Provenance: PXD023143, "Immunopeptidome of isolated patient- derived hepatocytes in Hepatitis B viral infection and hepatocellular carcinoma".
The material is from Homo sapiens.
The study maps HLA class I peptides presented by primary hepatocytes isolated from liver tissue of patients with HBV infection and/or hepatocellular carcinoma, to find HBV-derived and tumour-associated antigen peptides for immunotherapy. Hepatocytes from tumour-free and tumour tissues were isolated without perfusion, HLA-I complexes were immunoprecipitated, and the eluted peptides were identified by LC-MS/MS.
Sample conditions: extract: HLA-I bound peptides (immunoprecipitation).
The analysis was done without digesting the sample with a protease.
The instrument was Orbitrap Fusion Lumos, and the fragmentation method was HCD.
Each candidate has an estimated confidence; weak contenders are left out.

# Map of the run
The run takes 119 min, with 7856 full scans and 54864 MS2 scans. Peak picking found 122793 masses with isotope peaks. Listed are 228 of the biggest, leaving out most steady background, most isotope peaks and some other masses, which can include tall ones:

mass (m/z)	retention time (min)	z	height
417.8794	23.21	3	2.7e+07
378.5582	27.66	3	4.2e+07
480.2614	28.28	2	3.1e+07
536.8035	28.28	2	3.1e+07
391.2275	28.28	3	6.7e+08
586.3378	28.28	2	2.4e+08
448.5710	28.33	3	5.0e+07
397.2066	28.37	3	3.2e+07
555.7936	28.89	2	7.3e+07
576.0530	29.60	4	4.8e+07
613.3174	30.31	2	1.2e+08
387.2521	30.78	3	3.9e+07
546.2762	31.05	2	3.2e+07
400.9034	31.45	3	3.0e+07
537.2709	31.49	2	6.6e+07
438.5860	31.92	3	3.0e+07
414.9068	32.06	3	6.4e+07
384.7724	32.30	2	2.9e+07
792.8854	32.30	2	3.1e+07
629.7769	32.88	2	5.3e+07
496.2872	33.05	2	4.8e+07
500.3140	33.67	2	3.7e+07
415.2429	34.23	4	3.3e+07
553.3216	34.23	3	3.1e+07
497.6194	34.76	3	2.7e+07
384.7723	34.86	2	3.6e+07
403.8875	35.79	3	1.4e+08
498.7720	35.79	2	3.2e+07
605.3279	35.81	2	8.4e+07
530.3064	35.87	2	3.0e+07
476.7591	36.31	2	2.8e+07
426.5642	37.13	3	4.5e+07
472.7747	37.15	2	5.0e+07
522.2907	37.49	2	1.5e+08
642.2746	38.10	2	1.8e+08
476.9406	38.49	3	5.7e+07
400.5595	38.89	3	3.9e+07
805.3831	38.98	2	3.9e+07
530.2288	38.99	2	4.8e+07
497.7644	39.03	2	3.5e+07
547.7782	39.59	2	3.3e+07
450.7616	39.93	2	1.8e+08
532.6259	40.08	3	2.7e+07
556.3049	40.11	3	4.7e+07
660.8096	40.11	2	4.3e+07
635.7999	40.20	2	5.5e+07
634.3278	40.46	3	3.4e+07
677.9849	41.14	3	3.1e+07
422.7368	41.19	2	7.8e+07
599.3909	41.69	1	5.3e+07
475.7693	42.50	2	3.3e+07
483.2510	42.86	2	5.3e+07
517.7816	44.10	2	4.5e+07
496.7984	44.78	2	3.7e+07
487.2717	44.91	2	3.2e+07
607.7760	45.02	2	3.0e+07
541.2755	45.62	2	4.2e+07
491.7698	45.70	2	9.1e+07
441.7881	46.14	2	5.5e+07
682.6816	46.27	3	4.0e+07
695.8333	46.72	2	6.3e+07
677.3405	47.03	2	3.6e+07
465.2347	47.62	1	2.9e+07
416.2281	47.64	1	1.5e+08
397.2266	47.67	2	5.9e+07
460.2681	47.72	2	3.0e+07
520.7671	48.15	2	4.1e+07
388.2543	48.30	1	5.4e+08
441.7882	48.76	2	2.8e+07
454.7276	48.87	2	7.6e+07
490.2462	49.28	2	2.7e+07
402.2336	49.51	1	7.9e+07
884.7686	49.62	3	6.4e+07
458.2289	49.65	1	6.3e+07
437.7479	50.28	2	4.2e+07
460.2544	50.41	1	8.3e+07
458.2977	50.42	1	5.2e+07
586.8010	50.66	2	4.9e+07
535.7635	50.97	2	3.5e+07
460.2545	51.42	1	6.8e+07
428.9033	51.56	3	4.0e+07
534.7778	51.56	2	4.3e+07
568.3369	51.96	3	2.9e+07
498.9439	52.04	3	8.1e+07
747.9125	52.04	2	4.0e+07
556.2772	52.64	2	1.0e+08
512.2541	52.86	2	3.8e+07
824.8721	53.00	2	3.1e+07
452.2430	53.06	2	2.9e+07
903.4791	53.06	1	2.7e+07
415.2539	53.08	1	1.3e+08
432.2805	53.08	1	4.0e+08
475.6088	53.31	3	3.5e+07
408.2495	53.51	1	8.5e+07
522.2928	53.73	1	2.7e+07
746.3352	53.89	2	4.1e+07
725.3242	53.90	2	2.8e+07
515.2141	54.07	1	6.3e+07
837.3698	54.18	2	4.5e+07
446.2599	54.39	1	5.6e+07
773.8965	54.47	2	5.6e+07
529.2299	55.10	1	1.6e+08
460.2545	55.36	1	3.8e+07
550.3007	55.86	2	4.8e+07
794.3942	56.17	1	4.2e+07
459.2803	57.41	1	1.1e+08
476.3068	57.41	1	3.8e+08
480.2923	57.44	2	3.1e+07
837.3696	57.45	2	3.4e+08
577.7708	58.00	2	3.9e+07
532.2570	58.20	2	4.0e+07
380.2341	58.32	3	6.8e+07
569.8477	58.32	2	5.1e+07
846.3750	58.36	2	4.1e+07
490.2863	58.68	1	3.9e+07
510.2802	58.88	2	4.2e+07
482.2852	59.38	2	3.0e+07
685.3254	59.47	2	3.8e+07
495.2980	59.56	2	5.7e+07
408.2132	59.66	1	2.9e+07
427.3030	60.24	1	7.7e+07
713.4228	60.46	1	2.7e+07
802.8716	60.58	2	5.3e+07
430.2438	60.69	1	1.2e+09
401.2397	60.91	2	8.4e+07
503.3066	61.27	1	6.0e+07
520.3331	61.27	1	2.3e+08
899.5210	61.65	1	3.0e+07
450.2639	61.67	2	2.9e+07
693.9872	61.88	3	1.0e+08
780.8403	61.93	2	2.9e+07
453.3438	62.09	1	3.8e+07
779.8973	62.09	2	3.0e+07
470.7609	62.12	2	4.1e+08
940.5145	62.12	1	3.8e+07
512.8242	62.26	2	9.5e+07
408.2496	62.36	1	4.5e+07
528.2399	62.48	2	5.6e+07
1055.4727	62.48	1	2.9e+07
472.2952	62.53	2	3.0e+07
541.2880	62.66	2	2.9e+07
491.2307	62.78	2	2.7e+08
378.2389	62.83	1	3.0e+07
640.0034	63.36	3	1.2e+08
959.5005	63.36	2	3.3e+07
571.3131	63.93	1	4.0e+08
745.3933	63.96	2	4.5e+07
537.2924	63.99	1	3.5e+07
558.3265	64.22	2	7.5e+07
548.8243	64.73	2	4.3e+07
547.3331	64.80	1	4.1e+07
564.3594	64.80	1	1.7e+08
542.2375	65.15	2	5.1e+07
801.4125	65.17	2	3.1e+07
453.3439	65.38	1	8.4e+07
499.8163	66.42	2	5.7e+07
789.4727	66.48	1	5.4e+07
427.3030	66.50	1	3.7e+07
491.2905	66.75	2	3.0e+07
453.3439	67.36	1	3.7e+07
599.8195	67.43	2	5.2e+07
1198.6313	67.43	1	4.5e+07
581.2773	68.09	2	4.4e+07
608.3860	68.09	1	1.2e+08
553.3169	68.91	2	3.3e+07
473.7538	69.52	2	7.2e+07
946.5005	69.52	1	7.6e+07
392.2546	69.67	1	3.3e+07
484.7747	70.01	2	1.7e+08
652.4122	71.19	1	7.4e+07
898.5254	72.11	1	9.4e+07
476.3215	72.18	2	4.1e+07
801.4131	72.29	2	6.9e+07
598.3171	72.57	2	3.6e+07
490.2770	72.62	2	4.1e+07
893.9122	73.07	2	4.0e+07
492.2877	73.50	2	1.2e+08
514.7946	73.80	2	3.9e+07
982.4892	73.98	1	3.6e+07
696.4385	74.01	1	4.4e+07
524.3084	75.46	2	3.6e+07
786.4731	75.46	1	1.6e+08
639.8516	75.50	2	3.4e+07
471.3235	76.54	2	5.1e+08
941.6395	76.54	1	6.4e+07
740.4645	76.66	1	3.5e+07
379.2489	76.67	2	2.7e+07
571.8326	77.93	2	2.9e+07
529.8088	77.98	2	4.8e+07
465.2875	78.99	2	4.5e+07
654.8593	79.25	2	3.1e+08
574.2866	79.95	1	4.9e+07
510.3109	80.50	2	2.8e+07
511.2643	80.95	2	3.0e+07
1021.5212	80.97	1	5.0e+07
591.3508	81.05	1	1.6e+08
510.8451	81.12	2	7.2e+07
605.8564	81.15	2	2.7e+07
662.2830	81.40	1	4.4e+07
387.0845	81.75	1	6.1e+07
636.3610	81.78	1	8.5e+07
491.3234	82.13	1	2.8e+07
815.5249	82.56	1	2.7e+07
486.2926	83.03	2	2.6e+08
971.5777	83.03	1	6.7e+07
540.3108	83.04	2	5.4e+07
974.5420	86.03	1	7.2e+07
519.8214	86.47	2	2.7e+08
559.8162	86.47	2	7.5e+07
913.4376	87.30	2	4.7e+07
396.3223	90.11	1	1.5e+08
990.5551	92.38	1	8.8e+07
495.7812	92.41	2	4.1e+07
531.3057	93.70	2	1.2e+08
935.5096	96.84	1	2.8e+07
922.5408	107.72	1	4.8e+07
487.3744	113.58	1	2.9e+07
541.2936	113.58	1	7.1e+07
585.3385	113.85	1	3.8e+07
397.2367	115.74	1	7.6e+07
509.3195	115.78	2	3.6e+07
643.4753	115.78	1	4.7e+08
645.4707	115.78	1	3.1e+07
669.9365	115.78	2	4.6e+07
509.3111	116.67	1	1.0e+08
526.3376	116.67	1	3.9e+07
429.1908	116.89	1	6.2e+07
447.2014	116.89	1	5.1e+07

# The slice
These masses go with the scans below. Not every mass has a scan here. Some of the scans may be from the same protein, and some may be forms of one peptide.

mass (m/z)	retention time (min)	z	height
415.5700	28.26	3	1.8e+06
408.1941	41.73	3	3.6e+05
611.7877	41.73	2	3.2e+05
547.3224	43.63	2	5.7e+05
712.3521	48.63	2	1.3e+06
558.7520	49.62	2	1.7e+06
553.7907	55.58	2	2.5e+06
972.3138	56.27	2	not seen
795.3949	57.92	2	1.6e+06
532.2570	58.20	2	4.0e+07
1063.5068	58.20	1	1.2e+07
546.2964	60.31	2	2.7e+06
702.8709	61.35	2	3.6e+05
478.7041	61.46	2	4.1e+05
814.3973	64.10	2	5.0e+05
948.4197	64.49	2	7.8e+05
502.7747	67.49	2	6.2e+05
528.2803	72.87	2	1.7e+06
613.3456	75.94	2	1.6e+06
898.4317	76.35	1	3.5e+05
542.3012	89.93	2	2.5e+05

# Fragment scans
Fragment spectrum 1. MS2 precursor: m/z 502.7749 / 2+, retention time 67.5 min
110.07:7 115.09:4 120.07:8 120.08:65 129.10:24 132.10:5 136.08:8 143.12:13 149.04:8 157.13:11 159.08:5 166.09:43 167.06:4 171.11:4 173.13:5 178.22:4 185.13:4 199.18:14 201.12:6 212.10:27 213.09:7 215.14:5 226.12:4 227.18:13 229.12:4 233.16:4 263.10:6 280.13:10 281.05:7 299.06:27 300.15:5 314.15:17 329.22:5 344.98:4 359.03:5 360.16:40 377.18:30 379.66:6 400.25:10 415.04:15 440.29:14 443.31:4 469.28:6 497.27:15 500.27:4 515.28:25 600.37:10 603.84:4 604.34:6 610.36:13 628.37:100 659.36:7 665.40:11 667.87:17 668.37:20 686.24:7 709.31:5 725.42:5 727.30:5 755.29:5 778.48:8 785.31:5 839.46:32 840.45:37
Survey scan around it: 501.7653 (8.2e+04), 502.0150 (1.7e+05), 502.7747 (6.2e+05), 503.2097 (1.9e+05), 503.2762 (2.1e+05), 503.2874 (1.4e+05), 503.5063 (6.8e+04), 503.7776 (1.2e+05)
Assignments: imm. F 120.08, LA-CO internal 157.13, y1 166.09, SL-CO internal 173.13, LA internal 185.13, SL internal 201.12, PN internal 212.10, DL internal 229.12, y2-NH3 263.10, y2 280.13, LAD internal 300.15, b3 329.22, y3-NH3 360.16, y3 377.18, b4 400.25, b5-H2O 497.27, b5 515.28, a6 600.37, b6-H2O 610.36, b6 628.37, b7 725.42, b8 839.46
Top candidate: KSLADLPNF
Chance of being right: 0.99
From: REST corepressor 1 (RCOR1, Q9UKL0) (or a close relative)

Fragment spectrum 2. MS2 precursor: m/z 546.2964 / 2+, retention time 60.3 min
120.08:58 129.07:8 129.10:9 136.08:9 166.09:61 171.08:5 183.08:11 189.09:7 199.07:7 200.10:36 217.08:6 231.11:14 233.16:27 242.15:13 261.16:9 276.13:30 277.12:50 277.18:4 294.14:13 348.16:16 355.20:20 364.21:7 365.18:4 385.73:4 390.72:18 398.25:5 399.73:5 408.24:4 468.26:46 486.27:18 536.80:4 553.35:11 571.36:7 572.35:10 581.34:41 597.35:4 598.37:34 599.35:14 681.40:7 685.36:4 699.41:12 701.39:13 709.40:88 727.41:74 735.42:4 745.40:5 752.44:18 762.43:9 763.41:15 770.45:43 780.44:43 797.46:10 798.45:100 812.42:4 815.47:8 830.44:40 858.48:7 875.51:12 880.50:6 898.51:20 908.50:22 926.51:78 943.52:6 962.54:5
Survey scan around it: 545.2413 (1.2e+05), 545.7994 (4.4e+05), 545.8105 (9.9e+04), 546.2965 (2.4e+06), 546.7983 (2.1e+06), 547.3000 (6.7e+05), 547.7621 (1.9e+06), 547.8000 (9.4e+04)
Assignments: imm. F 120.08, y1 166.09, a2 189.09, b2-H2O 199.07, QA internal 200.10, b2 217.08, IQ internal 242.15, y2-H2O 276.13, y2-NH3 277.12, y2 294.14, y3-NH3 348.16, b6-H2O 2+ 355.20, b6 2+ 364.21, y3 365.18, b7-H2O 2+ 390.72, RIQ internal 398.25, b7 2+ 399.73, b4-H2O 468.26, b4 486.27, a5 571.36, b5-H2O 581.34, b5 599.35, a6 699.41, b6-H2O 709.40, b6 727.41, y6-NH3 745.40, y6 762.43, a7 770.45, b7-H2O 780.44, b7 798.45, y7-NH3 858.48, y7 875.51, a8 898.51, b8-H2O 908.50, b8 926.51, y8 962.54
Top candidate: ESLRIQAQF
Chance of being right: 0.99
From: Signal transducer and activator of transcription 5B (STAT5B, P51692) (or a close relative)

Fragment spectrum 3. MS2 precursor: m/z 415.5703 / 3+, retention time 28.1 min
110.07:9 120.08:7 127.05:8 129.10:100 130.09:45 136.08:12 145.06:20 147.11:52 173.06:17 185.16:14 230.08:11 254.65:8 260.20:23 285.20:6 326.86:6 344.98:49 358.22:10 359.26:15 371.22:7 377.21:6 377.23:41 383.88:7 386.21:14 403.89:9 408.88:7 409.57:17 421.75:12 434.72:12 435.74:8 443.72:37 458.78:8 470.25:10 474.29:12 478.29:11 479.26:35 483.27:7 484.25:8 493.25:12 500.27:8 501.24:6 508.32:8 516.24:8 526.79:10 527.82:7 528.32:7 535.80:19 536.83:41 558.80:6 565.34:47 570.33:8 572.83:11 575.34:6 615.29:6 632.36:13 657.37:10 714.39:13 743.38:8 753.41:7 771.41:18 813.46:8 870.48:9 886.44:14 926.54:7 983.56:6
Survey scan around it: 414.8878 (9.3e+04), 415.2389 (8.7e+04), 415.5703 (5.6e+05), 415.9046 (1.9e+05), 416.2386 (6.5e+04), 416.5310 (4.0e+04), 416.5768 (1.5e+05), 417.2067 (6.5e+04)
Assignments: y1-H2O 129.10, y1-NH3 130.09, a2 145.06, y1 147.11, b2 173.06, b3 230.08, y2 260.20, RK internal 285.20, y10 3+ 358.22, y3 359.26, b8-H2O 2+ 377.21, y11 3+ 377.23, b8 2+ 386.21, prec-H2O 3+ 409.57, b9-H2O 2+ 434.72, b9 2+ 443.72, y8 2+ 458.78, y4 474.29, b10-H2O 2+ 484.25, b10 2+ 493.25, y9 2+ 508.32, y10-H2O 2+ 527.82, y10-NH3 2+ 528.32, y10 2+ 536.83, y11 2+ 565.34, y5 575.34, y6 632.36, b8-H2O 753.41, b8 771.41, b9 886.44
Top candidate: DGGVRKGTDVLK
Chance of being right: 0.99
From: 2-Hydroxyacid oxidase 1 (HAO1, Q9UJM8)

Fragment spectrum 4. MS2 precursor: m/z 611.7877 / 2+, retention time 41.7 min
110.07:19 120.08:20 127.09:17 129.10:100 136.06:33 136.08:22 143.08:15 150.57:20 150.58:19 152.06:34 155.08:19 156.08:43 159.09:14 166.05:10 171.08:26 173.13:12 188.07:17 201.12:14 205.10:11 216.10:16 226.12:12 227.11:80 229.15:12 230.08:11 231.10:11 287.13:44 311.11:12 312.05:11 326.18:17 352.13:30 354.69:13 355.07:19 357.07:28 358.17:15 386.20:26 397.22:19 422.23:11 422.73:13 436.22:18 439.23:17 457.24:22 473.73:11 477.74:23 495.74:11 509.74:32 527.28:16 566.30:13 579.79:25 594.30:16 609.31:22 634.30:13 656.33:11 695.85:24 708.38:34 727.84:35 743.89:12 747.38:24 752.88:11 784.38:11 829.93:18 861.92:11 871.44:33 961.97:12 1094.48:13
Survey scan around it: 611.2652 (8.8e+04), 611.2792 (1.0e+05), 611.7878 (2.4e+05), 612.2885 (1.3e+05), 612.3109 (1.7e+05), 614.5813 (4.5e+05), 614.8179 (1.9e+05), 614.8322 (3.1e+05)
Assignments: imm. H 110.07, imm. Y 136.08, imm. W 159.09, y1 205.10, TQG internal 287.13, y2 352.13, b7 2+ 354.69, b4-H2O 397.22, b8 2+ 436.22, b9 2+ 509.74, prec-CH4SO 2+ 579.79, b6 609.31, b7 708.38, b8 871.44, y9 1094.48
Top candidate: KTQGGHVYM(+15.99)W
Chance of being right: 0.99
From: RCC1 and BTB domain-containing protein 1 (RCBTB1, Q8NDN9) (or a close relative)

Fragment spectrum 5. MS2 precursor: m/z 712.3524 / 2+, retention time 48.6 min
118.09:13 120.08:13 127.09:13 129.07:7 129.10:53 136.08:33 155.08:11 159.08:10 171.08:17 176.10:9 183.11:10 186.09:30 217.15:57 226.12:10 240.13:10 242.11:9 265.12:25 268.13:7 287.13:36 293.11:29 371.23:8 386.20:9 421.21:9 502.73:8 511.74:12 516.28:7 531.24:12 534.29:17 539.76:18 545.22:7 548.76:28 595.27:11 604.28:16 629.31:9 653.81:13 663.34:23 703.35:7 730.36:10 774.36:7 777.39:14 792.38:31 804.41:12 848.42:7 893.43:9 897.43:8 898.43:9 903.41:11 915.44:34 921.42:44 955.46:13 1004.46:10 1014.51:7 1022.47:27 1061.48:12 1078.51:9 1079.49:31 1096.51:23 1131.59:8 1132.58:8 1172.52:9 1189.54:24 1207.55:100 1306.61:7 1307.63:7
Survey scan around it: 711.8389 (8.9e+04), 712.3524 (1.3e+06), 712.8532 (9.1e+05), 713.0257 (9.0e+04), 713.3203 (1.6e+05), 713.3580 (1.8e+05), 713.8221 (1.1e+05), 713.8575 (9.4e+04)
Assignments: y1 118.09, imm. Y 136.08, TG internal 159.08, GQ internal 186.09, y2 217.15, a2 265.12, TGQ internal 287.13, b2 293.11, EKL internal 371.23, TGQV internal 386.20, b3 421.21, b8-H2O 2+ 502.73, b8 2+ 511.74, b4-H2O 516.28, b9-H2O 2+ 531.24, b4 534.29, b10-H2O 2+ 595.27, b10 2+ 604.28, b11 2+ 653.81, b5 663.34, prec-H2O 2+ 703.35, b6-H2O 774.36, b6 792.38, a7 893.43, b7-H2O 903.41, b7 921.42, b8-H2O 1004.46, b8 1022.47, b9-H2O 1061.48, b9 1079.49, y10 1131.59, b10-H2O 1189.54, b10 1207.55, b11 1306.61
Top candidate: YEKLEEETGQVV
Chance of being right: 0.99
From: Dimethylglycine dehydrogenase, mitochondrial (DMGDH, Q9UI17)

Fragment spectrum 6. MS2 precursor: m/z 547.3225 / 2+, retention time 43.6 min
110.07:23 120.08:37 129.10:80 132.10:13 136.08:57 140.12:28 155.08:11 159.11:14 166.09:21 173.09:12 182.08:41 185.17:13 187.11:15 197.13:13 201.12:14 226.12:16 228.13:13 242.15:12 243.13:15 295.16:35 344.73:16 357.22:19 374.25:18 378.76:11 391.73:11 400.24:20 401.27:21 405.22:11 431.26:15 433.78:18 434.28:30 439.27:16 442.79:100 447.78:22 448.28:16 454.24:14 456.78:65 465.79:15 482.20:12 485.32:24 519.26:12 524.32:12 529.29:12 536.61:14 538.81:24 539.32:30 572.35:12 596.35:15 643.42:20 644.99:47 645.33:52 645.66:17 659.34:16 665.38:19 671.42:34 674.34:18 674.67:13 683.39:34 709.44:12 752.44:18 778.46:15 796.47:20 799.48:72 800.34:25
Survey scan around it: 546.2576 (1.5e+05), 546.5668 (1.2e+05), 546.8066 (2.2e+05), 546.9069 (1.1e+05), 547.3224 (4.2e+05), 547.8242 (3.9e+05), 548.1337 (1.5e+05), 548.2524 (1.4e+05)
Assignments: imm. Y 136.08, y1 182.08, y2 295.16, b3 357.22, b7-NH3 2+ 391.73, b7 2+ 400.24, y3-H2O 405.22, b8-H2O 2+ 447.78, b8-NH3 2+ 448.28, b8 2+ 456.78, b4 485.32, prec-NH3 2+ 538.81, prec-NH3 2+ isotope 539.32, b5 572.35, a6 643.42, b6 671.42, b7 799.48
Top candidate: RSLKSVQLY
Chance of being right: 0.99
From: Copine-8 (CPNE8, Q86YQ8)

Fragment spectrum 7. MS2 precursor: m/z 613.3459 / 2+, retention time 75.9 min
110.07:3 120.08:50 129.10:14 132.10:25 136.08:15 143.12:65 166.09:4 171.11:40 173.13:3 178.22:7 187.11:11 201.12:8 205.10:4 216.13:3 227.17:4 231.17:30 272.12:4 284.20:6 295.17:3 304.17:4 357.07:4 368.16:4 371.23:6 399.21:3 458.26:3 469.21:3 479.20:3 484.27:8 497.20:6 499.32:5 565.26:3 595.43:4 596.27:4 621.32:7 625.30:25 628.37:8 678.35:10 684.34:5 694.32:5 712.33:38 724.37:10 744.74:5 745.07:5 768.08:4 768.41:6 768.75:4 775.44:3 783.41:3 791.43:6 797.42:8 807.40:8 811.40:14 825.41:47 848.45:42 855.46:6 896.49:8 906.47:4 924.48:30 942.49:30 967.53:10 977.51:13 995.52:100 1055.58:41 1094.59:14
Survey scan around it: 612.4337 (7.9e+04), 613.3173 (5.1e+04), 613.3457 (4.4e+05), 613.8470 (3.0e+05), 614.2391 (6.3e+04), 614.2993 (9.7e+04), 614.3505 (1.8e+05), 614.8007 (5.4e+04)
Assignments: imm. F 120.08, y1 132.10, imm. Y 136.08, a2 143.12, b2 171.11, LS-CO internal 173.13, LS internal 201.12, GF internal 205.10, SK internal 216.13, y2 231.17, b3 284.20, GFV internal 304.17, YGF internal 368.16, b4 371.23, LSKE internal 458.26, EYGF internal 497.20, b5 499.32, b6 628.37, b7 791.43, b8 848.45, y7 855.46, y8-H2O 924.48, y8 942.49, a9 967.53, b9-H2O 977.51, b9 995.52, y9 1055.58, b10 1094.59
Top candidate: AVLSKEYGFVL
Chance of being right: 0.99
From: Glutathione S-transferase 3, mitochondrial (MGST3, O14880)

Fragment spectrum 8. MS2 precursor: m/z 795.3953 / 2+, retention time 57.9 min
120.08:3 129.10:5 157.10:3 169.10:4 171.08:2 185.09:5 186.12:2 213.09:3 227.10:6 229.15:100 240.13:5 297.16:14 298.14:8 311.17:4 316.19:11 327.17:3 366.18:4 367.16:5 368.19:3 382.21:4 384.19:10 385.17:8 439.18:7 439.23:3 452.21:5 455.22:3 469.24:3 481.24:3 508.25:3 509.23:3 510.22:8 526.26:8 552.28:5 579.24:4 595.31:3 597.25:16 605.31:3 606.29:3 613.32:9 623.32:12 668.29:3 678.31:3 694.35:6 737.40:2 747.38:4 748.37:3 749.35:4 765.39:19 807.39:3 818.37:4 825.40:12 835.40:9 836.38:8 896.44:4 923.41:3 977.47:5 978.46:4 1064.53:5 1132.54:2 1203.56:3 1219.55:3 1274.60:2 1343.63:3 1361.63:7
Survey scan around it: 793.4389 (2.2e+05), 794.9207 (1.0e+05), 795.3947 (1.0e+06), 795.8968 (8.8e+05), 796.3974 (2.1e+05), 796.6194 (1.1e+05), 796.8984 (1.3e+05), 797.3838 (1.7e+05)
Assignments: SP-CO internal 157.10, AP internal 169.10, SP internal 185.09, PD internal 213.09, PE internal 227.10, y2 229.15, b3 240.13, PAQ internal 297.16, PEA internal 298.14, b4 311.17, y3 316.19, SPAA internal 327.17, APAQ internal 368.19, PAQS internal 384.19, PEAS internal 385.17, PDPE internal 439.18, b5 439.23, PAAPD internal 452.21, PAQSP internal 481.24, b6-H2O 508.25, b6-NH3 509.23, PDPEA internal 510.22, b6 526.26, PAQSPA internal 552.28, y6-H2O 595.31, PDPEAS internal 597.25, b7-H2O 605.31, b7-NH3 606.29, y6 613.32, b7 623.32, b8 694.35, a9 737.40, b9-H2O 747.38, b9-NH3 748.37, b9 765.39, y8-H2O 807.39, y8 825.40, y9 896.44, b11 977.47, y11 1064.53, b13 1203.56, b14 1274.60, b15-H2O 1343.63, b15 1361.63
Top candidate: AAPAQSPAAPDPEASPL
Chance of being right: 0.99
From: Serine beta-lactamase-like protein LACTB, mitochondrial (LACTB, P83111)

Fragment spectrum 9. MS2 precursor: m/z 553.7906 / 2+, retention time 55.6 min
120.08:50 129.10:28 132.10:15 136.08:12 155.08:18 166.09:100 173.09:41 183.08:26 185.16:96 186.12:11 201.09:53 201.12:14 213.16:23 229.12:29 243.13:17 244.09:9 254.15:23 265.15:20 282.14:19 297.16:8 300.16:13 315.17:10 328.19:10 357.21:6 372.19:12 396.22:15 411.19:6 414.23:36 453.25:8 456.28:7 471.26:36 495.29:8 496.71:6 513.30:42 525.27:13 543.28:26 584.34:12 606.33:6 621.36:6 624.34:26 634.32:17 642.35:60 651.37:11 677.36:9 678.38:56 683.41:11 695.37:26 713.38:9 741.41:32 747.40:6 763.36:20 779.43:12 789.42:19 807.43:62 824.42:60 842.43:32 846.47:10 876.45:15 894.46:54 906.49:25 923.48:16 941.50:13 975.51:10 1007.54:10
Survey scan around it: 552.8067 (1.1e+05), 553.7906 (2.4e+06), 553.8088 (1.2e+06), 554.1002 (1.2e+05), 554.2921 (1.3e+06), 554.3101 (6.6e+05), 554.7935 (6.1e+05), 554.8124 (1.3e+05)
Assignments: imm. F 120.08, y1 166.09, a2 173.09, b2-H2O 183.08, GK internal 186.12, b2 201.09, VE-CO internal 201.12, VE internal 229.12, y2 265.15, b3-H2O 282.14, EGK-H2O internal 297.16, b3 300.16, EGK internal 315.17, VEV internal 328.19, KVE internal 357.21, b4-H2O 411.19, VEGK internal 414.23, KVEV internal 456.28, y5 621.36, y6 678.38, b7-H2O 695.37, y7-H2O 789.42, y7 807.43, b8-H2O 824.42, b8 842.43, y8 906.49, b9-H2O 923.48, b9 941.50
Top candidate: EAVEGKVEVF
Chance of being right: 0.99
From: 2-Hydroxyacid oxidase 1 (HAO1, Q9UJM8)

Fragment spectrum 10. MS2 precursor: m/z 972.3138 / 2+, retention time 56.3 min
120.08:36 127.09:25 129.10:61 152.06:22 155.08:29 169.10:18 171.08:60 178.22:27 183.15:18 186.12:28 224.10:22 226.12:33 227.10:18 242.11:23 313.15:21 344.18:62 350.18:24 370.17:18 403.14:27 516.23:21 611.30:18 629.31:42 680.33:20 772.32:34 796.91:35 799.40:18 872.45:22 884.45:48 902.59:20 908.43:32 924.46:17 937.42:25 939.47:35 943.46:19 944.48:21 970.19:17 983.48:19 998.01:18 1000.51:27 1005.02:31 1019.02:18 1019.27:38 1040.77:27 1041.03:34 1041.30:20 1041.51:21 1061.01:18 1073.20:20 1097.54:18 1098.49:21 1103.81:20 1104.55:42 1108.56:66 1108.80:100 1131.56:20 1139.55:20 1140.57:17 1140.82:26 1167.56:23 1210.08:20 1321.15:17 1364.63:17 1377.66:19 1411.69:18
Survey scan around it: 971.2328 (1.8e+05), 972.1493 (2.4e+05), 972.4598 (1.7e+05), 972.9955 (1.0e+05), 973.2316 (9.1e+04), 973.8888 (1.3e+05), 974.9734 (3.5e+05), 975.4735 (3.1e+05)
Assignments: nothing assigned
Top candidate: unknown

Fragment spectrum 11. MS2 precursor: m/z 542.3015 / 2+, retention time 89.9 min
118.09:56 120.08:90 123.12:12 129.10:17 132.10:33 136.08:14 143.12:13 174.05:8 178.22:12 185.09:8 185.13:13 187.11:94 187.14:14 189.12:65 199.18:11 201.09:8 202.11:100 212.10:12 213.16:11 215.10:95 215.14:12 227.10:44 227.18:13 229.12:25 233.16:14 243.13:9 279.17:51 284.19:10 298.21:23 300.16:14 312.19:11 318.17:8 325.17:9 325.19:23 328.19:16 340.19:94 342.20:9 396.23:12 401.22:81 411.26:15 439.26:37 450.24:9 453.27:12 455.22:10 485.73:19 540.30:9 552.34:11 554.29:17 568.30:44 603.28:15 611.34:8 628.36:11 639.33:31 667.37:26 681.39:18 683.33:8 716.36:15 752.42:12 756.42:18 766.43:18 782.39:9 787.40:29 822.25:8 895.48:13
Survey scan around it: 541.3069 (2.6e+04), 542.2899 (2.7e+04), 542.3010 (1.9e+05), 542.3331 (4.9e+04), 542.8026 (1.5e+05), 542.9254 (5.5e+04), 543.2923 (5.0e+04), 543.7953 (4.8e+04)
Assignments: y1 118.09, a2 187.11, y2 189.12, b2 215.10, y3-H2O 300.16, y3 318.17, b3 328.19, LPE internal 340.19, EIV internal 342.20, VLPE internal 439.26, LPEI internal 453.27, b5 554.29, PEIVE internal 568.30, PEIVEA internal 639.33, b6 667.37, y7 756.42, b7 766.43, b8 895.48
Top candidate: DVLPEIVEAV
Chance of being right: 0.99
From: 2-Hydroxyacid oxidase 1 (HAO1, Q9UJM8)

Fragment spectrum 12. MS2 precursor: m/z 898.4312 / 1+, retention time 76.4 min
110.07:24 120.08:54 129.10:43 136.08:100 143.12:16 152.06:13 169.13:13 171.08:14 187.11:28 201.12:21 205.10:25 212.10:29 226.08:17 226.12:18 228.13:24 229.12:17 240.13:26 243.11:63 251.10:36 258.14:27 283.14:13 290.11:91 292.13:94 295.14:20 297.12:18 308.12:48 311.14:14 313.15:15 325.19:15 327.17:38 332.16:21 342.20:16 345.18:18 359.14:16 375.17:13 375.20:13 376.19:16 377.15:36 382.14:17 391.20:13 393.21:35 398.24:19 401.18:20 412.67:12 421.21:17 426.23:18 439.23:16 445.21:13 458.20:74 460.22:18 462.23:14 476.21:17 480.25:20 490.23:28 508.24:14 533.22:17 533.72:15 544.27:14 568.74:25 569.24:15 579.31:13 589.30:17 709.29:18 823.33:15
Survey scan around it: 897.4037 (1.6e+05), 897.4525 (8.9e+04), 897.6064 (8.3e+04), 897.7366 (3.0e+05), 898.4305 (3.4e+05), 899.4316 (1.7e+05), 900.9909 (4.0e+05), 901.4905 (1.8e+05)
Assignments: imm. Y 136.08, y1 205.10, SGL-H2O internal 240.13, b2 251.10, SGL internal 258.14, y2 292.13, b3 308.12, SGLS internal 345.18, y3 391.20, a4 393.21, b4 421.21, y4-H2O 460.22, a5 480.25, b5-H2O 490.23, b5 508.24, b6-H2O 589.30
Top candidate: YSGLSVSW
Chance of being right: 0.99
From: Signal transducer and activator of transcription 5B (STAT5B, P51692) (or a close relative)

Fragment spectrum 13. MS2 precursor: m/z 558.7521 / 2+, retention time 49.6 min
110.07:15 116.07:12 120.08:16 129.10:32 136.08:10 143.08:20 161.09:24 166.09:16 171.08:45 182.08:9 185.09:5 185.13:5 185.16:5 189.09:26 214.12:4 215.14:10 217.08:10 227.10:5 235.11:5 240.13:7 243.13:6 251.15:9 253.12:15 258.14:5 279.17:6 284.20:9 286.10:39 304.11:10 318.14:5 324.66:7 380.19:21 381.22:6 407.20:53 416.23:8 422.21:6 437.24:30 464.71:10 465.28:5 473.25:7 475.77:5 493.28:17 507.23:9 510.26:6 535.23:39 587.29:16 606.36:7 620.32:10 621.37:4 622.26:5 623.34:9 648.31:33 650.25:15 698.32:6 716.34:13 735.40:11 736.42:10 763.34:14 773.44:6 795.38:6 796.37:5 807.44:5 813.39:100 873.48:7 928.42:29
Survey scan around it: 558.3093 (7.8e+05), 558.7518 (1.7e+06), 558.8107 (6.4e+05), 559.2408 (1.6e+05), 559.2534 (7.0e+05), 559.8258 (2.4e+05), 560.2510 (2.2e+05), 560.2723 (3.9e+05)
Assignments: imm. H 110.07, imm. F 120.08, a2 161.09, y1 166.09, b2-H2O 171.08, b2 189.09, TD internal 217.08, PE internal 227.10, HI internal 251.15, y2 279.17, b3-H2O 286.10, b3 304.11, y7 2+ 407.20, y3 416.23, NGHI internal 422.21, y8 2+ 464.71, y4 473.25, PENGH internal 535.23, y5 587.29, PENGHI internal 648.31, y6-H2O 698.32, y6 716.34, y7-H2O 795.38, y7 813.39, y8 928.42
Top candidate: STDPENGHIF
Chance of being right: 0.99
From: Glutathione S-transferase 3, mitochondrial (MGST3, O14880)
Likely interfering peptide: EILHEIKSF (2+, m/z 558.31): b2 243.13, y2 253.12, b4 493.28, y5 623.34, b6 735.40, y7 873.48

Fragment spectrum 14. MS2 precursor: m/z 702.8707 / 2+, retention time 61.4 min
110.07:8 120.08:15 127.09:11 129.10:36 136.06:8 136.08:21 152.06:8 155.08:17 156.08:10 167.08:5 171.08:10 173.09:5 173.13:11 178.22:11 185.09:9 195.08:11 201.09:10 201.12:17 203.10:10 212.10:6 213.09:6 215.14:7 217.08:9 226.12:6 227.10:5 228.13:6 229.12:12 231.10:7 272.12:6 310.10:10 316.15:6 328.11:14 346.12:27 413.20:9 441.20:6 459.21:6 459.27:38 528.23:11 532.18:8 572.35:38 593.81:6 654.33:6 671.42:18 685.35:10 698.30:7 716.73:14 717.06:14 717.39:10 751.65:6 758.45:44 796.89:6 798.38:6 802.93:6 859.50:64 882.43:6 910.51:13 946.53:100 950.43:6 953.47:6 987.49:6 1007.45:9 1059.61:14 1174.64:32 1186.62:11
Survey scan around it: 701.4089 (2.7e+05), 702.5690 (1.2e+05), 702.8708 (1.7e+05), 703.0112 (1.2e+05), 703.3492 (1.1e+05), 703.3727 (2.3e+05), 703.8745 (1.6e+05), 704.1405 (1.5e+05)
Assignments: LS-CO internal 173.13, LS internal 201.12, a2 203.10, b2-H2O 213.09, TD internal 217.08, DL internal 229.12, b2 231.10, DLS internal 316.15, b3-H2O 328.11, b3 346.12, b4-H2O 441.20, b4 459.21, y4 459.27, b5-H2O 528.23, y5 572.35, y6 671.42, y7 758.45, y8 859.50, y9 946.53, y10 1059.61, y11 1174.64
Top candidate: ETDLSTSVLGQRV
Chance of being right: 0.99
From: 2-Hydroxyacid oxidase 1 (HAO1, Q9UJM8)

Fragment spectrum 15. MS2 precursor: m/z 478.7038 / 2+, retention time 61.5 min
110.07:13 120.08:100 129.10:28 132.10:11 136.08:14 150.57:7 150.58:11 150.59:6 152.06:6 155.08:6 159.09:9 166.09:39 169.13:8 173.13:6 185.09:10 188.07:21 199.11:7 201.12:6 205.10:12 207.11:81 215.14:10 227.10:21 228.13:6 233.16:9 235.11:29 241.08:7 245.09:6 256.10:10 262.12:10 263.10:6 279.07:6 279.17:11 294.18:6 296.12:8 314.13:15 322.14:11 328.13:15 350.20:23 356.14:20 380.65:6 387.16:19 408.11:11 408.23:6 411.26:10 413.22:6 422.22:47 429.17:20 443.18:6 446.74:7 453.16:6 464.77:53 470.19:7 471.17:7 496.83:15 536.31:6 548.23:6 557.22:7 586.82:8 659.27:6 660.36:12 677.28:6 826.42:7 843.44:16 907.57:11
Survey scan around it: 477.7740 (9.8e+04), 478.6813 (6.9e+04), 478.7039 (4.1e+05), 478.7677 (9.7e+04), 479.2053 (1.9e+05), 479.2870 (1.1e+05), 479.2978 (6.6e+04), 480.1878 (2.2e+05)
Assignments: imm. F 120.08, y1 166.09, a2 207.11, b2 235.11, y2-H2O 262.12, y2-NH3 263.10, SPE-H2O internal 296.12, SPE internal 314.13, b3 322.14, PEE internal 356.14, SPEE internal 443.18, prec-NH3 2+ 470.19, b5 548.23, b6-H2O 659.27, b6 677.28
Top candidate: SFSPEENF
Chance of being right: 0.80
From: 2-Hydroxyacid oxidase 1 (HAO1, Q9UJM8), if the peptide is right

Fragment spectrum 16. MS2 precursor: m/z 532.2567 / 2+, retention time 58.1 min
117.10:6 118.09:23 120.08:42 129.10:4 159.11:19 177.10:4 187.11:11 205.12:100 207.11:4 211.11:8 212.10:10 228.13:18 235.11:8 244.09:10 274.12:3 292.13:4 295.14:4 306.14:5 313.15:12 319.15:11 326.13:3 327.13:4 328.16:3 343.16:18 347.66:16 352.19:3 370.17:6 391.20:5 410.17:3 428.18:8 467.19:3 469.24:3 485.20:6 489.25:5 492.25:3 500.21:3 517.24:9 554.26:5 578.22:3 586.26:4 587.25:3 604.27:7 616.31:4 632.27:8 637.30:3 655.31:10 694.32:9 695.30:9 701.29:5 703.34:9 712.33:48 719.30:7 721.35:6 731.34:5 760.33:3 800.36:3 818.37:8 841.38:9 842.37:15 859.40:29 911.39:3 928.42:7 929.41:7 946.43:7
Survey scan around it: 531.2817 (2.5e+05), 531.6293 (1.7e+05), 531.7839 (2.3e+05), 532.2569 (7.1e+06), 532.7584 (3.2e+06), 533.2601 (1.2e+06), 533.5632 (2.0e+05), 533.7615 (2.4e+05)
Assignments: y1 118.09, imm. F 120.08, y2-H2O 187.11, y2 205.12, FS-CO internal 207.11, b2-NH3 211.11, PN internal 212.10, b2 228.13, FS internal 235.11, QD internal 244.09, GFS-H2O internal 274.12, GFS internal 292.13, PNT-H2O internal 295.14, TGF internal 306.14, PNT internal 313.15, b3-NH3 326.13, DPN internal 327.13, b3 343.16, y3 352.19, PNTG internal 370.17, y4-H2O 391.20, DPNT internal 428.18, y5-H2O 492.25, PNTGF internal 517.24, b5 554.26, PNTGFS internal 604.27, b6-H2O 637.30, b6 655.31, b7-H2O 694.32, b7-NH3 695.30, y7-H2O 703.34, b7 712.33, y7 721.35, y8-H2O 818.37, b8-H2O 841.38, b8-NH3 842.37, b8 859.40, b9-H2O 928.42, b9-NH3 929.41, b9 946.43
Top candidate: VQDPNTGFSV
Chance of being right: 0.99
From: Inter-alpha-trypsin inhibitor heavy chain H1 (ITIH1, P19827)

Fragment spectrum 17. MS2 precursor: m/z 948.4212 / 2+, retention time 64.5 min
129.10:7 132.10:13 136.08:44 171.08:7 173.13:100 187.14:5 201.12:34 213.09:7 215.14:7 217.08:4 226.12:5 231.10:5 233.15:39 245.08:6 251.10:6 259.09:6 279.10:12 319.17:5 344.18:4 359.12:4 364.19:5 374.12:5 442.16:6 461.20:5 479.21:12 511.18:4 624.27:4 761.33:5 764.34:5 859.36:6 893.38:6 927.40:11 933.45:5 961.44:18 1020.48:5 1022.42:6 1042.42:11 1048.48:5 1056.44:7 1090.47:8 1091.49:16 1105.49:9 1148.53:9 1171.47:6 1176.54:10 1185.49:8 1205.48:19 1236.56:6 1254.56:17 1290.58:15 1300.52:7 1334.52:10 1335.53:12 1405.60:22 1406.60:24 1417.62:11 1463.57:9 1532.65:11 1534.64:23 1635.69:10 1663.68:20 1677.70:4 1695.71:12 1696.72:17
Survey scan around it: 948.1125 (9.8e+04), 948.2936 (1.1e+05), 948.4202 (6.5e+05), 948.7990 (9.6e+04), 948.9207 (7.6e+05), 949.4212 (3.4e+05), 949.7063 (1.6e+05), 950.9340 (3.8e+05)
Assignments: y1 132.10, imm. Y 136.08, a2 173.13, b2 201.12, ET-H2O internal 213.09, y2-H2O 215.14, DE-CO internal 217.08, ET internal 231.10, y2 233.15, DE internal 245.08, YD-CO internal 251.10, EE internal 259.09, YD internal 279.10, y3-H2O 344.18, NDE internal 359.12, b3 364.19, DEE internal 374.12, YDY internal 442.16, b4-H2O 461.20, b4 479.21, a7 933.45, b7 961.44, a8 1020.48, b8 1048.48, y10 1091.49, b9 1105.49, a10 1148.53, b10 1176.54, y11-H2O 1236.56, y11 1254.56, b11 1290.58, b12 1405.60, b12 isotope 1406.60, y12 1417.62, y13 1532.65, b13 1534.64, a14 1635.69, b14 1663.68, y14-H2O 1677.70, y14 1695.71, y14 isotope 1696.72
Top candidate: SIYDYYRSGANDEETL
Chance of being right: 0.99
From: 2-Hydroxyacid oxidase 1 (HAO1, Q9UJM8)

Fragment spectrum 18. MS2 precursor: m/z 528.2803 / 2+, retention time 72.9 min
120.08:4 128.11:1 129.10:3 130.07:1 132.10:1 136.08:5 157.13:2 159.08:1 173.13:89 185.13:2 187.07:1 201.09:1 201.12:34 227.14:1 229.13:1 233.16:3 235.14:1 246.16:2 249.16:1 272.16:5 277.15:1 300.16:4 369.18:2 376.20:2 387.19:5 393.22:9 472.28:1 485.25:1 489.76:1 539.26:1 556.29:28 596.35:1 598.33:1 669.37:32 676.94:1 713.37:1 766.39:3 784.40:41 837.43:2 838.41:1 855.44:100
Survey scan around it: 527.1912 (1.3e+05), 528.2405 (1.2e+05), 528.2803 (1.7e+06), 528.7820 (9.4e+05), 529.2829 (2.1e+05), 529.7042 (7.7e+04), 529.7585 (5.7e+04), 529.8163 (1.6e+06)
Assignments: imm. F 120.08, imm. Y 136.08, LA-CO internal 157.13, AD-CO internal 159.08, a2 173.13, LA internal 185.13, AD internal 187.07, b2 201.12, y2-NH3 229.13, y2 246.16, LY-CO internal 249.16, b3 272.16, LY internal 277.15, LAD internal 300.16, b4-H2O 369.18, y3-NH3 376.20, b4 387.19, y3 393.22, y4-NH3 539.26, y4 556.29, y5 669.37, y6-H2O 766.39, y6 784.40, y7-H2O 837.43, y7-NH3 838.41, y7 855.44
Top candidate: SLADLYFRA
Chance of being right: 0.99
From: Anaphase-promoting complex subunit 7 (ANAPC7, Q9UJX3)

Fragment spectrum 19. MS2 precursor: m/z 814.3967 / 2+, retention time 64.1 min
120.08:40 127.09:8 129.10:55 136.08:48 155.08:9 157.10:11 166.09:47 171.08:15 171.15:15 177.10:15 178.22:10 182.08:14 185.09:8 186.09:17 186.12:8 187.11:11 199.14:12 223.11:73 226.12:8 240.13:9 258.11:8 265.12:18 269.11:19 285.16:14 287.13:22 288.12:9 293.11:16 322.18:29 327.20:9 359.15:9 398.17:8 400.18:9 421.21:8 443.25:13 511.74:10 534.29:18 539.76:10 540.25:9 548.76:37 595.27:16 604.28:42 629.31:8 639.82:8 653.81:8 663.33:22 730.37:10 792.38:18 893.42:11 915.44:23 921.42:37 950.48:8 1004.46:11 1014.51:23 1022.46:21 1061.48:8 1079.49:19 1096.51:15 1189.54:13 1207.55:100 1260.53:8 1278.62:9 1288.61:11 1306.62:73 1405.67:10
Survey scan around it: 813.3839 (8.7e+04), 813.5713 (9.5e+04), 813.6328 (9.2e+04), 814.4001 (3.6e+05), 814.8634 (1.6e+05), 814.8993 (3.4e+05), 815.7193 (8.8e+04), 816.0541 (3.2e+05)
Compared with scan 5, the neutral mass is about 204.09 Da heavier. The peaks in common include scan 5's b7, b8, b8 2+, b9, b10, b10 2+, b11 and b11 2+. Moved by the same mass: that scan's y1 to 322.18 (y3 here).
Assignments: imm. F 120.08, VG-CO internal 129.10, imm. Y 136.08, VG internal 157.10, y1 166.09, VV-CO internal 171.15, GQ internal 186.09, VV internal 199.14, y2 223.11, a2 265.12, GQV internal 285.16, TGQ internal 287.13, ETG internal 288.12, b2 293.11, y3 322.18, QVV internal 327.20, b3 421.21, b8 2+ 511.74, b4 534.29, b9 2+ 540.25, b10-H2O 2+ 595.27, b10 2+ 604.28, b11 2+ 653.81, b5 663.33, b6 792.38, b7 921.42, b8-H2O 1004.46, b8 1022.46, b9-H2O 1061.48, b9 1079.49, b10-H2O 1189.54, b10 1207.55, a11 1278.62, b11-H2O 1288.61, b11 1306.62, b12 1405.67
Top candidate: YEKLEEETGQVVGF
Chance of being right: 0.99
From: Dimethylglycine dehydrogenase, mitochondrial (DMGDH, Q9UI17)

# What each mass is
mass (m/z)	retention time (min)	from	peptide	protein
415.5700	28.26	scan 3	DGGVRKGTDVLK	HAO1
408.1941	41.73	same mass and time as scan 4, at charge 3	KTQGGHVYM(+15.99)W	RCBTB1 (or a close relative)
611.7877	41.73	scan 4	KTQGGHVYM(+15.99)W	RCBTB1 (or a close relative)
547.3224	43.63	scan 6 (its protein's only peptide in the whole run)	RSLKSVQLY	CPNE8 (rests on one peptide)
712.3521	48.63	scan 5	YEKLEEETGQVV	DMGDH
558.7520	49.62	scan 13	STDPENGHIF	MGST3
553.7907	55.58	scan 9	EAVEGKVEVF	HAO1
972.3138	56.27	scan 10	not assigned	-
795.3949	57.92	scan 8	AAPAQSPAAPDPEASPL	LACTB
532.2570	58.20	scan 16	VQDPNTGFSV	ITIH1
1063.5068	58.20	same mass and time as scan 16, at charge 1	VQDPNTGFSV	ITIH1
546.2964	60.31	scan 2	ESLRIQAQF	STAT5B (or a close relative)
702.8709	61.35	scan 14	ETDLSTSVLGQRV	HAO1
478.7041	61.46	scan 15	SFSPEENF (uncertain)	HAO1, if the peptide is right
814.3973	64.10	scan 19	YEKLEEETGQVVGF	DMGDH
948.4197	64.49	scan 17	SIYDYYRSGANDEETL	HAO1
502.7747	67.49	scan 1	KSLADLPNF	RCOR1 (or a close relative)
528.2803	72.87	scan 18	SLADLYFRA	ANAPC7
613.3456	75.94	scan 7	AVLSKEYGFVL	MGST3
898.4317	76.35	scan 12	YSGLSVSW	STAT5B (or a close relative)
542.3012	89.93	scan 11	DVLPEIVEAV	HAO1

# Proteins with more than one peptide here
- Scans 2 and 12: 2 peptides of Signal transducer and activator of transcription 5B (STAT5B, P51692). These scans cover residues 178-186 and 548-555 of its 787 residues. Each could also come from a close relative.
- Scans 3, 9, 11, 14 and 17: 5 peptides of 2-Hydroxyacid oxidase 1 (HAO1, Q9UJM8). These scans cover residues 22-37, 59-71, 273-289 and 291-302 of its 370 residues. Scan 15 may belong here too.
- Scans 5 and 19: 2 peptides of Dimethylglycine dehydrogenase, mitochondrial (DMGDH, Q9UI17). These scans cover residues 116-129 of its 866 residues.
- Scans 7 and 13: 2 peptides of Glutathione S-transferase 3, mitochondrial (MGST3, O14880). These scans cover residues 2-12 and 45-54 of its 152 residues.